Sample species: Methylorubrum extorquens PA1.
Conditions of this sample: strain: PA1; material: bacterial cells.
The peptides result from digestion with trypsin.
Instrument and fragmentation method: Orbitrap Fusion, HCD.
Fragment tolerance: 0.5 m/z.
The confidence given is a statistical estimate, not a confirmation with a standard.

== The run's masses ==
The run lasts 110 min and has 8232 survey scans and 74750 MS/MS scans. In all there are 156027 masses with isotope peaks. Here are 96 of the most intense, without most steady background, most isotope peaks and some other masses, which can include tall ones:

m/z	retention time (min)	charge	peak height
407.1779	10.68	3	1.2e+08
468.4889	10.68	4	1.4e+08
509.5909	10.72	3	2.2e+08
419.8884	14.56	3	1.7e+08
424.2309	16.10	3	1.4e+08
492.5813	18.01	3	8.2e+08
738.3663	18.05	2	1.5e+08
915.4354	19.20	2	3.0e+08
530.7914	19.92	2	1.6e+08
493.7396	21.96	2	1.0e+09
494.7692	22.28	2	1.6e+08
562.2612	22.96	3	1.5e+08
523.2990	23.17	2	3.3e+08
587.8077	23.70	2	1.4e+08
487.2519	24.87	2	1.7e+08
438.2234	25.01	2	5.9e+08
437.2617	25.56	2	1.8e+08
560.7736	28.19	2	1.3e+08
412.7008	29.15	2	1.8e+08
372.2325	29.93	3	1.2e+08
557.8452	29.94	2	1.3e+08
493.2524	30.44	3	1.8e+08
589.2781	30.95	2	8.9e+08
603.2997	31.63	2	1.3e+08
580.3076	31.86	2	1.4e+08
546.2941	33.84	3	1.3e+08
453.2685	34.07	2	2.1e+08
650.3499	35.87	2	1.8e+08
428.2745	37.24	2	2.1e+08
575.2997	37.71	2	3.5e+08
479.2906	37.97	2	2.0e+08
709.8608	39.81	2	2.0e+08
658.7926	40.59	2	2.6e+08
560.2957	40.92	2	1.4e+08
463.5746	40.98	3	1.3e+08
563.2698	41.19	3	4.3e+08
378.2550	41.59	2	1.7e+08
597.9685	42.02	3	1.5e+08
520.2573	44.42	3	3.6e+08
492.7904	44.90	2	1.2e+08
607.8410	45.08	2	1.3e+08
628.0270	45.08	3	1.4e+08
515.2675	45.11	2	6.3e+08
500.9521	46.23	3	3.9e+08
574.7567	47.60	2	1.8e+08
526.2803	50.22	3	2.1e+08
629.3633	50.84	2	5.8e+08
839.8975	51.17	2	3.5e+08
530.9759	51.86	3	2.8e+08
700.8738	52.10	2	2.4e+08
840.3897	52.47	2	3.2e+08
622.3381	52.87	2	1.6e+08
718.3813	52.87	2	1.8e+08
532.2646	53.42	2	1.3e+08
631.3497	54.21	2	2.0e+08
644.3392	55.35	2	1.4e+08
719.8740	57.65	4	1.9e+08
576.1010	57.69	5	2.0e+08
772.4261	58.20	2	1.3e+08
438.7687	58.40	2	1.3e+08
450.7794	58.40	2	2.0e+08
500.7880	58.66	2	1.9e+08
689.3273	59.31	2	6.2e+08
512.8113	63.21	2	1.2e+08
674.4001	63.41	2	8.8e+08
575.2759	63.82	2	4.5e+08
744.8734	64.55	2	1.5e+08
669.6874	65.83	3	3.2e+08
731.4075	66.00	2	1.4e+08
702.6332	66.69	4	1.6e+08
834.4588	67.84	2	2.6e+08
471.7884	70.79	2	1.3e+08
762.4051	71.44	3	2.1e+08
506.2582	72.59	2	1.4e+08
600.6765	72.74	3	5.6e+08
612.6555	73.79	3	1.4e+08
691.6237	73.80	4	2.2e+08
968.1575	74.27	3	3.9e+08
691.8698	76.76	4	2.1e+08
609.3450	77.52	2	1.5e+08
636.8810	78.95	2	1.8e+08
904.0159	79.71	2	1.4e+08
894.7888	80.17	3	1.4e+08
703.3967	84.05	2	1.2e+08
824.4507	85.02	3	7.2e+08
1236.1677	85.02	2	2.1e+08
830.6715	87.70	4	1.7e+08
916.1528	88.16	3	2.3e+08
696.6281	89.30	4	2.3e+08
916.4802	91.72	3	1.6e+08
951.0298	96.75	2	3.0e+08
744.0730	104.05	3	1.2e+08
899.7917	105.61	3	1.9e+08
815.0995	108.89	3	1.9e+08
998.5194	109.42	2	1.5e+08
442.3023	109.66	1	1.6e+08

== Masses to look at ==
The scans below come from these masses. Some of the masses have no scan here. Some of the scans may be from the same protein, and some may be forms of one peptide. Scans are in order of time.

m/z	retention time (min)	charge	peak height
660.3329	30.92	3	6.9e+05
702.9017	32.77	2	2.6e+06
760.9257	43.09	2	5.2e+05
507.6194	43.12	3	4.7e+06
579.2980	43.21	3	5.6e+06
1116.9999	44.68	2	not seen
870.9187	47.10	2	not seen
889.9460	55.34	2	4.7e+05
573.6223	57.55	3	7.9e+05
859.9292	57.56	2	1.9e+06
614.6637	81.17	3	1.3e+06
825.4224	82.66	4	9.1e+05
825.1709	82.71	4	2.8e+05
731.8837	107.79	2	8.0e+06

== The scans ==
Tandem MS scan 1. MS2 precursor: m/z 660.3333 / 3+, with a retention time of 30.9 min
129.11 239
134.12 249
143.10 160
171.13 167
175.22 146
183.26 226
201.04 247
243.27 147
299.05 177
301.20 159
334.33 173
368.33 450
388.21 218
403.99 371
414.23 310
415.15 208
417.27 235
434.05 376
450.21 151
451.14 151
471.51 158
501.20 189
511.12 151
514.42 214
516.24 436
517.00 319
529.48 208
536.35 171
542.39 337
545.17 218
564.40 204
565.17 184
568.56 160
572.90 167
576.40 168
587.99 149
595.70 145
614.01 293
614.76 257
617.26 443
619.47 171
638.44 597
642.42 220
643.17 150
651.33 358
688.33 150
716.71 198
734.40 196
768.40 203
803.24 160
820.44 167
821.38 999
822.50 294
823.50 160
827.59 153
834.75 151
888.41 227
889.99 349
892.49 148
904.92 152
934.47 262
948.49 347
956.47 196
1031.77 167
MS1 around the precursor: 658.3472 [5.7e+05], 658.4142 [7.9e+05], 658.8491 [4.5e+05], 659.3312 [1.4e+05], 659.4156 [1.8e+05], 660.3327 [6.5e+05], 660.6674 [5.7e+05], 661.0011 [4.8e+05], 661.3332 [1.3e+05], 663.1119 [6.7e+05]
Fragment ions: 134.12: y(1), 143.10: a(2), 171.13: b(2), 368.33: b(8) 2+ or a(4), 514.42: b(12)-H2O 2+, 516.24: y(9) 2+, 564.40: b(6)-NH3 or y(11)-H2O 2+, 638.44: b(7), 734.40: y(6), 821.38: y(7), 822.50: y(7) iso1, 904.92: y(18) 2+, 934.47: y(8), 948.49: b(11)
Call: VAKPQGGPVGGPISDREEAD
Probability correct: 0.99
Source protein: DUF3035 domain-containing protein (KEC54_13090, A0AAX3WLR7, Methylorubrum extorquens)

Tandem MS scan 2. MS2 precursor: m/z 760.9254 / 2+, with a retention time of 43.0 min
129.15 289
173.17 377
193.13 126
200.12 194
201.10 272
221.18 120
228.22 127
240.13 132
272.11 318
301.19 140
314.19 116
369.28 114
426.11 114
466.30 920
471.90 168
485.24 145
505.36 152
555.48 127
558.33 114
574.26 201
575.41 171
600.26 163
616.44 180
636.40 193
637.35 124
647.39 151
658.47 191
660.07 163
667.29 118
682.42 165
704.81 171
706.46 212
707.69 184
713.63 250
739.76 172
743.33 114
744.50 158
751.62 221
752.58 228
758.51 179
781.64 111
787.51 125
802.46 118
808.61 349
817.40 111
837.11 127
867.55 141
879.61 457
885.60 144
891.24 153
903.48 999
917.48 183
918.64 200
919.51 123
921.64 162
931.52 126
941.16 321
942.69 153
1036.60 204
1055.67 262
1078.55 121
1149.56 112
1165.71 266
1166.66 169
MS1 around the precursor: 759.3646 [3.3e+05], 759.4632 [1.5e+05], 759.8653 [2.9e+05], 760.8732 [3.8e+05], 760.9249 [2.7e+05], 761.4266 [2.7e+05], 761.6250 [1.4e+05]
Fragment ions: 200.12: a(3), 228.22: b(3), 272.11: y(2), 369.28: y(3), 466.30: y(4), 485.24: b(5), 600.26: b(6), 636.40: y(6), 713.63: b(7), 808.61: y(8), 867.55: b(9)-H2O, 885.60: b(9), 921.64: y(9), 942.69: b(10), 1036.60: y(10), 1055.67: b(11), 1165.71: y(11), 1166.66: y(11) iso1
Call: LGGKEDLTAGLPPPR
Probability correct: 0.99
Source protein: DUF3035 domain-containing protein (KEC54_13090, A0AAX3WLR7, Methylorubrum extorquens)

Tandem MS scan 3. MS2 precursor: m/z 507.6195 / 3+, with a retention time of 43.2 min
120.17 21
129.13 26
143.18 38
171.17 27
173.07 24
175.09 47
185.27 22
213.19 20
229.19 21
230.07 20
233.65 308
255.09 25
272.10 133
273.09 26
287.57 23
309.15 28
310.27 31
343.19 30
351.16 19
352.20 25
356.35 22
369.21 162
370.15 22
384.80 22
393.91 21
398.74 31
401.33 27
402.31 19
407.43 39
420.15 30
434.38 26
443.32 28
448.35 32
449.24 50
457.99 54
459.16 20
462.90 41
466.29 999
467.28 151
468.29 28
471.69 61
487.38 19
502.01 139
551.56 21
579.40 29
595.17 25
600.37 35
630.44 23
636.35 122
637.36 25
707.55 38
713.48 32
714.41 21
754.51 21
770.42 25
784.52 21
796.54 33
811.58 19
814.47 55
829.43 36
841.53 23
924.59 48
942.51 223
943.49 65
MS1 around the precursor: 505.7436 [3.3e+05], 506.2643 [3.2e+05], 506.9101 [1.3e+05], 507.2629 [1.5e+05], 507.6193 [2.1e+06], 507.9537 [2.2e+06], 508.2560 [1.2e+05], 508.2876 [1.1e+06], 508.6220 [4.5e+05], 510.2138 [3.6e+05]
The same neutral mass as scan 2, at another charge and at about the same time. Recurring here: that scan's b(6), b(7), b(10), y(2), y(3), y(4) and y(6).
Fragment ions: 143.18: a(2), 171.17: b(2), 175.09: y(1), 233.65: y(4) 2+, 272.10: y(2), 352.20: y(3)-NH3, 356.35: b(4), 369.21: y(3), 370.15: y(3) iso1, 443.32: b(9) 2+, 449.24: y(4)-NH3, 466.29: y(4), 502.01: precursor-H2O 3+, 579.40: y(5), 600.37: b(6), 636.35: y(6), 637.36: y(6) iso1, 707.55: y(7), 713.48: b(7), 814.47: b(8), 942.51: b(10), 943.49: b(10) iso1
Call: LGGKEDLTAGLPPPR
Probability correct: 0.99
Source protein: DUF3035 domain-containing protein (KEC54_13090, A0AAX3WLR7, Methylorubrum extorquens)

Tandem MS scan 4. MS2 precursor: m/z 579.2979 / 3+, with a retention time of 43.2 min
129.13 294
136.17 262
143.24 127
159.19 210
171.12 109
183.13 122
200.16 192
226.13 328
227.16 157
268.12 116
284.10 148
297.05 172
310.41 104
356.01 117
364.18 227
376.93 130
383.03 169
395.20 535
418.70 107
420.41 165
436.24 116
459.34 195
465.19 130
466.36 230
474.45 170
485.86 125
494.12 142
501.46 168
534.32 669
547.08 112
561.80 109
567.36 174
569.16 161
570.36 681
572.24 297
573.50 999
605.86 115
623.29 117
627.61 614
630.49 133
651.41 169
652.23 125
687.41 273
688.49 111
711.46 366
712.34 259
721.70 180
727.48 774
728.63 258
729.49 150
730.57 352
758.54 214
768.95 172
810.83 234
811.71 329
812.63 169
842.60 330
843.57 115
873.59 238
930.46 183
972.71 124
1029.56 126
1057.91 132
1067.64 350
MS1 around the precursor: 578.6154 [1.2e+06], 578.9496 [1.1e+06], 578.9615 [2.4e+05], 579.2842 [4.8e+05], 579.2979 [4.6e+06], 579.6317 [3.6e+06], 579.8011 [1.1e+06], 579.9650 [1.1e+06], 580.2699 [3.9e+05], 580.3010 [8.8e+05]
Fragment ions: 159.19: imm. W, 183.13: b(2)-NH3, 200.16: b(2), 395.20: b(4)-NH3, 465.19: b(5)-H2O, 485.86: y(8) 2+, 501.46: y(4), 534.32: y(9) 2+, 573.50: precursor-H2O 3+, 627.61: y(10) 2+, 630.49: y(5), 651.41: b(6)-H2O, 711.46: y(12) 2+, 727.48: y(6), 728.63: y(6) iso1, 768.95: y(13) 2+, 842.60: y(7), 843.57: y(7) iso1, 1067.64: y(9)
Call: QADPAWPKDPEVVQR
Probability correct: 0.99
Source protein: DUF3035 domain-containing protein (KEC54_13090, A0AAX3WLR7, Methylorubrum extorquens)

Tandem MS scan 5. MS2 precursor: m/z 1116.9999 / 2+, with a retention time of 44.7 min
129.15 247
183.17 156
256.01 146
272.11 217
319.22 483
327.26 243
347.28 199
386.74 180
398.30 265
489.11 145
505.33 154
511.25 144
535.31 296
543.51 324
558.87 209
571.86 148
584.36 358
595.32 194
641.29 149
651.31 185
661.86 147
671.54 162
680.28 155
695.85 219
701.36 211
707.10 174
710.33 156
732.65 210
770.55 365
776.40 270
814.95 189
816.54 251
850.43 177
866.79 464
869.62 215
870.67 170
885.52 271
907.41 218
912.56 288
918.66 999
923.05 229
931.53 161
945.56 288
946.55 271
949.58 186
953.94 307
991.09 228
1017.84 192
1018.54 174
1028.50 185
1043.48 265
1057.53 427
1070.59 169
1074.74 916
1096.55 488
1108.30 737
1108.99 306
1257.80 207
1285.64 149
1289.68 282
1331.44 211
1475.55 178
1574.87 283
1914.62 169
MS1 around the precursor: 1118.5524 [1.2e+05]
Fragment ions: 319.22: y(3), 327.26: b(3), 398.30: b(4), 535.31: y(5), 584.36: b(5), 641.29: b(6), 671.54: b(12) 2+, 732.65: y(13) 2+, 770.55: b(7), 816.54: y(15)-H2O 2+, 918.66: y(16) 2+, 931.53: y(9)-H2O, 949.58: y(9), 953.94: y(17) 2+, 1096.55: y(10), 1108.30: precursor-H2O 2+
Call: VVQAWGEETHFGNQDTDGSR
Probability correct: 0.99
Source protein: Xanthine dehydrogenase family protein molybdopterin-binding subunit (KEC54_26000, A0AAX3WDQ1, Methylorubrum extorquens)

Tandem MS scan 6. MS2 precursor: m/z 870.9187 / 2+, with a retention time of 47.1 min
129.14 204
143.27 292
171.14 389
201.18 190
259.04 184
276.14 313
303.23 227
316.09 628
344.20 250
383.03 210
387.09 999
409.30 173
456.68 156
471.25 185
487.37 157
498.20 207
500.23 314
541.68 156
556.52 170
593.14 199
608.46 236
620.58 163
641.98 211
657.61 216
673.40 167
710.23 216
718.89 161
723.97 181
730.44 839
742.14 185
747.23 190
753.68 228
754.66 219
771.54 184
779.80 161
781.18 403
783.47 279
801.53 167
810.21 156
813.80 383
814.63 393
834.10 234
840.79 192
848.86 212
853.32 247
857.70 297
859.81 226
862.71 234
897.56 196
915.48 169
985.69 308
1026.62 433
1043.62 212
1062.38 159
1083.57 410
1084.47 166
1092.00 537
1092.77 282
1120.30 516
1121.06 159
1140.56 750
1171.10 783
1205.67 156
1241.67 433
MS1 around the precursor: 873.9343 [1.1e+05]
Fragment ions: 276.14: y(2), 387.09: b(5), 500.23: b(6), 730.44: y(7), 783.47: y(8)-H2O, 801.53: y(8), 813.80: y(18) 2+, 915.48: y(9), 1083.57: y(11), 1084.47: y(11) iso1, 1140.56: y(12), 1241.67: y(13)
Call: (carb)-AGAGSLTGPANAPGQGDTR
Probability correct: 0.55
Source protein: DUF3035 domain-containing protein (KEC54_13090, A0AAX3WLR7, Methylorubrum extorquens), if the peptide is right

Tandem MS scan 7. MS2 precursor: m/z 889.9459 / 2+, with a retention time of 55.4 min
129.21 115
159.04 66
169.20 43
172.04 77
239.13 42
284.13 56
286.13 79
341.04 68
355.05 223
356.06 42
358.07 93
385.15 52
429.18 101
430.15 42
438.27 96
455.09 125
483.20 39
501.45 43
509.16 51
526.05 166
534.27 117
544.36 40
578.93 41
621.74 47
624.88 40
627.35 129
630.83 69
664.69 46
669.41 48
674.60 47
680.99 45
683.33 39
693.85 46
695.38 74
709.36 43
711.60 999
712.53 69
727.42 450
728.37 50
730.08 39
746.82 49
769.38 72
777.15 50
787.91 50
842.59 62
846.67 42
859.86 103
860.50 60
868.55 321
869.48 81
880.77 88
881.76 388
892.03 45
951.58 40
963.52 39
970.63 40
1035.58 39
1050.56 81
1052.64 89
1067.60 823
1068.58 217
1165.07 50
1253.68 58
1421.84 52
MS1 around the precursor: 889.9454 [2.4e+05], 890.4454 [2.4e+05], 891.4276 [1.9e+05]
Compared with scan 4, this peptide measures about 43.01 Da heavier. Shared peaks include that scan's y(4), y(6), y(7), y(9), y(9) 2+, y(10) 2+ and y(12) 2+.
Fragment ions: 159.04: imm. W, 172.04: b(1), 286.13: y(2)-NH3, 341.04: b(3)-NH3, 358.07: b(3), 385.15: y(3)-NH3, 438.27: b(4)-NH3, 455.09: b(4), 483.20: y(4)-H2O, 501.45: y(4), 509.16: b(5)-NH3, 526.05: b(5), 534.27: y(9) 2+, 627.35: y(10) 2+, 695.38: b(6)-NH3, 709.36: y(6)-H2O, 711.60: y(12) 2+, 727.42: y(6), 728.37: y(6) iso1, 842.59: y(7), 880.77: precursor-H2O 2+, 881.76: precursor-NH3 2+, 970.63: y(8), 1035.58: b(9)-NH3, 1050.56: y(9)-NH3, 1052.64: b(9), 1067.60: y(9), 1068.58: y(9) iso1, 1253.68: y(10), 1421.84: y(12)
Call: (carb)-QADPAWPKDPEVVQR
Probability correct: 0.85
Source protein: DUF3035 domain-containing protein (KEC54_13090, A0AAX3WLR7, Methylorubrum extorquens)

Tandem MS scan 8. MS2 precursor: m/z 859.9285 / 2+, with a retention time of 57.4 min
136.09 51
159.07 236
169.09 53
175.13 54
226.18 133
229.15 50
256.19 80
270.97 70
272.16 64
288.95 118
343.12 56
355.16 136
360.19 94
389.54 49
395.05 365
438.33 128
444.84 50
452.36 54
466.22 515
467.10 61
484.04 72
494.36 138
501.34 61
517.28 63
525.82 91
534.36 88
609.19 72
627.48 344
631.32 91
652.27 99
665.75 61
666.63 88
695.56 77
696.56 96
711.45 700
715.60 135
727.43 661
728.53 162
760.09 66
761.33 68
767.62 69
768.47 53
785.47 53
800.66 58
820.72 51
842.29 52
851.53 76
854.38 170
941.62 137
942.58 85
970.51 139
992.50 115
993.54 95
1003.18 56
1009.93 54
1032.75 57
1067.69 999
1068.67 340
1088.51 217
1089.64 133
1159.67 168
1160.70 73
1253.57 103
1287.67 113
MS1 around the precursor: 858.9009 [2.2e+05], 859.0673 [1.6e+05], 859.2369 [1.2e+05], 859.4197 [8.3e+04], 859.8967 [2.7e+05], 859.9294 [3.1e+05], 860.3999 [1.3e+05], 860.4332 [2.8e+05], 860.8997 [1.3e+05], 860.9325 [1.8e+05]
Compared with scan 4, this peptide measures about 17.03 Da lighter. Recurring here: scan 4's y(4), y(6), y(9), y(9) 2+, y(10) 2+ and y(12) 2+.
Fragment ions: 159.07: imm. W, 175.13: y(1), 395.05: b(4), 438.33: a(5), 466.22: b(5), 467.10: b(5) iso1, 501.34: y(4), 534.36: y(9) 2+, 627.48: y(10) 2+, 652.27: b(6), 711.45: y(12) 2+, 727.43: y(6), 728.53: y(6) iso1, 970.51: y(8), 992.50: b(9), 1067.69: y(9), 1068.67: y(9) iso1, 1253.57: y(10)
Call: (pyro)-QADPAWPKDPEVVQR
Probability correct: 0.99
Source protein: DUF3035 domain-containing protein (KEC54_13090, A0AAX3WLR7, Methylorubrum extorquens)

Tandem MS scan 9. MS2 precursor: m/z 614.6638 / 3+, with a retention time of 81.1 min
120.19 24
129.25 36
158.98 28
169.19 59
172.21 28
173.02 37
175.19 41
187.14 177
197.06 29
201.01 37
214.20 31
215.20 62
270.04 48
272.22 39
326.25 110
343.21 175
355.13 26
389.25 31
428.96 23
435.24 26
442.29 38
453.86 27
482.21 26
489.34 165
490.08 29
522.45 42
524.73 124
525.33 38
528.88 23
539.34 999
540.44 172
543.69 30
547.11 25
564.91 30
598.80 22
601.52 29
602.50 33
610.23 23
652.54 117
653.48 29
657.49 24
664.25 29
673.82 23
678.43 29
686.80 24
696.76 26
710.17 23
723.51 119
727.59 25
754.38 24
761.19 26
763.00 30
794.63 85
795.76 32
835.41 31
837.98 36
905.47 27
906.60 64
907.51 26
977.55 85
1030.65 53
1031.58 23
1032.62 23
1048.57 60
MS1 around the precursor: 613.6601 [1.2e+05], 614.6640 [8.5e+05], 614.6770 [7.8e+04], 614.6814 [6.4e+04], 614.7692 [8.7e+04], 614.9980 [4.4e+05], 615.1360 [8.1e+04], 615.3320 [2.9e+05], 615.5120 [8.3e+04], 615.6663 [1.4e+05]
Fragment ions: 172.21: y(3) 2+, 175.19: y(1), 187.14: a(2), 215.20: b(2), 272.22: b(3), 326.25: y(3)-NH3, 343.21: y(3), 435.24: b(4), 442.29: y(4), 453.86: b(9) 2+, 489.34: b(10) 2+, 539.34: y(5), 540.44: y(5) iso1, 652.54: y(6) or b(14) 2+, 723.51: y(7), 794.63: y(8), 795.76: y(8) iso1, 906.60: b(9), 907.51: b(9) iso1, 977.55: b(10), 1048.57: b(11)
Call: TLGYGDVAEAAAALPVPAR
Probability correct: 0.99
Source protein: Xanthine dehydrogenase family protein molybdopterin-binding subunit (KEC54_26000, A0AAX3WDQ1, Methylorubrum extorquens)

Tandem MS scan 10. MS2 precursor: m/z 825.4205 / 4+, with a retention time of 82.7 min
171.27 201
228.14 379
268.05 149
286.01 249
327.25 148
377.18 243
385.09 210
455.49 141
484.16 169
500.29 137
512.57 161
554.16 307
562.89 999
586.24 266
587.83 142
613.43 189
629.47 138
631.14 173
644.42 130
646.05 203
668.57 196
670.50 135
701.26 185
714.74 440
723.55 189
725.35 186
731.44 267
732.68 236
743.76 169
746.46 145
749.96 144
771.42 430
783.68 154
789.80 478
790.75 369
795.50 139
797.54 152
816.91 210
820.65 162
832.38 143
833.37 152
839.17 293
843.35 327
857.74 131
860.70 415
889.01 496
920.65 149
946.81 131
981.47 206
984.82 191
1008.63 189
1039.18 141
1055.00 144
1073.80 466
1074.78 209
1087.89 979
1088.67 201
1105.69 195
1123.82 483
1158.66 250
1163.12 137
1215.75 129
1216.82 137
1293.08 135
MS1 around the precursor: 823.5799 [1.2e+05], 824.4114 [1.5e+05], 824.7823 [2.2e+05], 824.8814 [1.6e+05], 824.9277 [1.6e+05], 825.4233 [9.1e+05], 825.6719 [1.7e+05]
Fragment ions: 228.14: b(2), 500.29: b(6), 562.89: b(13) 2+, 613.43: b(7), 631.14: y(10) 2+ or b(15)-H2O 2+, 746.46: y(6), 771.42: b(9), 789.80: b(18) 2+, 843.35: y(23) 3+, 860.70: y(7), 946.81: y(16) 2+, 1039.18: y(18) 2+, 1087.89: y(19) 2+, 1163.12: b(24) 2+, 1215.75: y(22) 2+, 1293.08: y(24) 2+
Call: RAGAGSLTGPANAPGQGDTRDSTWLNPFELLK via the M+1 peak
Probability correct: 0.70
Lower-ranked matches: RAGAGSLTGPANAPGQGDTRDSTWLN(deam)PFELLK (0.15); RSGAGALTGPANAPGQGDTRDSTWLNPFELLK via the M+1 peak (0.10)
Source protein: DUF3035 domain-containing protein (KEC54_13090, A0AAX3WLR7, Methylorubrum extorquens)

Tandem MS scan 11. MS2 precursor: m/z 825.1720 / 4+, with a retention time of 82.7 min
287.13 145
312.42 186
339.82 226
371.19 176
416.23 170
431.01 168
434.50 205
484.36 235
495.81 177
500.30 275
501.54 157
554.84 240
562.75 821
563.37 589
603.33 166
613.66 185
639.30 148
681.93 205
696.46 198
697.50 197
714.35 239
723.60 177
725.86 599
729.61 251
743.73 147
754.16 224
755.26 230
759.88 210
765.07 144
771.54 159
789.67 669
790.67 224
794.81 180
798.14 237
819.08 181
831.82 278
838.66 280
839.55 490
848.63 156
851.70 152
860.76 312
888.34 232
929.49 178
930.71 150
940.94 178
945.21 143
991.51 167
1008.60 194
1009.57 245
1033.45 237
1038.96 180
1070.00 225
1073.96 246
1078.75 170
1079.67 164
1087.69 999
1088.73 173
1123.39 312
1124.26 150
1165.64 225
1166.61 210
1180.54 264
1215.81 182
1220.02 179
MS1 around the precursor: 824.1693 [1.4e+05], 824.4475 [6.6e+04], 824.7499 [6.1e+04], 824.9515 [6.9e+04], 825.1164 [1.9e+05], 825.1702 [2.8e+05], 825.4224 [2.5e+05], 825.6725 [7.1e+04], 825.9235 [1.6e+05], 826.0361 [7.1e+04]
Fragment ions: 431.01: y(7) 2+, 484.36: y(4)-H2O, 500.30: b(6), 562.75: b(13) 2+, 696.46: b(8)-H2O, 714.35: b(8), 725.86: y(19) 3+, 771.54: b(9), 789.67: b(18) 2+, 860.76: y(7) or y(14) 2+, 1038.96: y(18) 2+, 1070.00: b(23) 2+, 1087.69: y(19) 2+, 1123.39: y(20) 2+, 1215.81: y(22) 2+, 1220.02: b(25) 2+
Call: RSGAGALTGPANAPGQGDTRDSTWLNPFELLK
Probability correct: 0.50
Lower-ranked matches: RAGAGSLTGPANAPGQGDTRDSTWLNPFELLK (0.35)
The evidence is split between these peptides.

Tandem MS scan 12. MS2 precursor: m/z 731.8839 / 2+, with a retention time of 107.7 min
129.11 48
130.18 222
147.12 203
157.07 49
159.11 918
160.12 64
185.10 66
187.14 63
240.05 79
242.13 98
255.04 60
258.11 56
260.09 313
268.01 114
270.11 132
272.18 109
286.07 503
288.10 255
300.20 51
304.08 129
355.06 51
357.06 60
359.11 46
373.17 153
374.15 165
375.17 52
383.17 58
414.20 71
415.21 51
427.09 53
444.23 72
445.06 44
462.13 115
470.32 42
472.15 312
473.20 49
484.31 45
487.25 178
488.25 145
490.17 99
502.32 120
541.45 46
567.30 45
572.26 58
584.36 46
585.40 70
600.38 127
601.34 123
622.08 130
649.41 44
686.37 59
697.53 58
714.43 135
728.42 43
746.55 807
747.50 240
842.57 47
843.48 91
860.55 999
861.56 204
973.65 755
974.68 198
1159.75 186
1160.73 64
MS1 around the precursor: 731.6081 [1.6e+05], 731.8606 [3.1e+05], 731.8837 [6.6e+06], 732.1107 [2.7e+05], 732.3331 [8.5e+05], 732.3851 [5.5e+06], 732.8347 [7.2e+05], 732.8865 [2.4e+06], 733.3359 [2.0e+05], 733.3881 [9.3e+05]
Fragment ions: 129.11: y(1)-H2O, 130.18: y(1)-NH3, 147.12: y(1), 159.11: imm. W, 185.10: b(2)-H2O, 242.13: y(2)-H2O, 260.09: y(2), 286.07: b(3)-H2O, 304.08: b(3), 373.17: y(3), 374.15: y(6) 2+, 462.13: a(4), 472.15: b(4)-H2O, 473.20: b(4)-H2O iso1, 484.31: y(4)-H2O, 487.25: y(8) 2+, 490.17: b(4), 502.32: y(4), 585.40: b(5)-H2O, 622.08: y(10)-H2O 2+, 649.41: y(5), 728.42: y(6)-H2O, 746.55: y(6), 747.50: y(6) iso1, 842.57: y(7)-H2O, 843.48: y(7)-NH3, 860.55: y(7), 861.56: y(7) iso1, 973.65: y(8), 974.68: y(8) iso1, 1159.75: y(9), 1160.73: y(9) iso1
Call: DSTWLNPFELLK
Probability correct: 0.99
Source protein: DUF3035 domain-containing protein (KEC54_13090, A0AAX3WLR7, Methylorubrum extorquens)

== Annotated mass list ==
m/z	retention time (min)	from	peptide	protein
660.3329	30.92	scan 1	VAKPQGGPVGGPISDREEAD	DUF3035 domain-containing protein (A0AAX3WLR7)
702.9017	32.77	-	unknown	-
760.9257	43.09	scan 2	LGGKEDLTAGLPPPR	DUF3035 domain-containing protein (A0AAX3WLR7)
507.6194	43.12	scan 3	LGGKEDLTAGLPPPR	DUF3035 domain-containing protein (A0AAX3WLR7)
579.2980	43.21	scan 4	QADPAWPKDPEVVQR	DUF3035 domain-containing protein (A0AAX3WLR7)
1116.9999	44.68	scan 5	VVQAWGEETHFGNQDTDGSR	Xanthine dehydrogenase family protein molybdopterin-binding subunit (A0AAX3WDQ1)
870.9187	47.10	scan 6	(carb)-AGAGSLTGPANAPGQGDTR (uncertain)	DUF3035 domain-containing protein (A0AAX3WLR7), if the peptide is right
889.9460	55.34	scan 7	(carb)-QADPAWPKDPEVVQR	DUF3035 domain-containing protein (A0AAX3WLR7)
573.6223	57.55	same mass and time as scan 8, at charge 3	(pyro)-QADPAWPKDPEVVQR	DUF3035 domain-containing protein (A0AAX3WLR7)
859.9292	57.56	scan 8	(pyro)-QADPAWPKDPEVVQR	DUF3035 domain-containing protein (A0AAX3WLR7)
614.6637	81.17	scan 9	TLGYGDVAEAAAALPVPAR	Xanthine dehydrogenase family protein molybdopterin-binding subunit (A0AAX3WDQ1)
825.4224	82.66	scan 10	RAGAGSLTGPANAPGQGDTRDSTWLNPFELLK via the M+1 peak (uncertain)	DUF3035 domain-containing protein (A0AAX3WLR7)
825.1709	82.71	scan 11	RSGAGALTGPANAPGQGDTRDSTWLNPFELLK (uncertain)	-
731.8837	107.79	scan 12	DSTWLNPFELLK	DUF3035 domain-containing protein (A0AAX3WLR7)

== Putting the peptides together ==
- Scans 1, 2, 3, 4, 7, 8, 10 and 12: 5 peptides of DUF3035 domain-containing protein (KEC54_13090, A0AAX3WLR7, Methylorubrum extorquens). These scans cover residues 74-88, 91-105, 141-172 and 204-223 of its 234 residues. Scan 6 may belong here too.
- Scans 5 and 9: 2 peptides of Xanthine dehydrogenase family protein molybdopterin-binding subunit (KEC54_26000, A0AAX3WDQ1, Methylorubrum extorquens). These scans cover residues 122-141 and 191-209 of its 783 residues.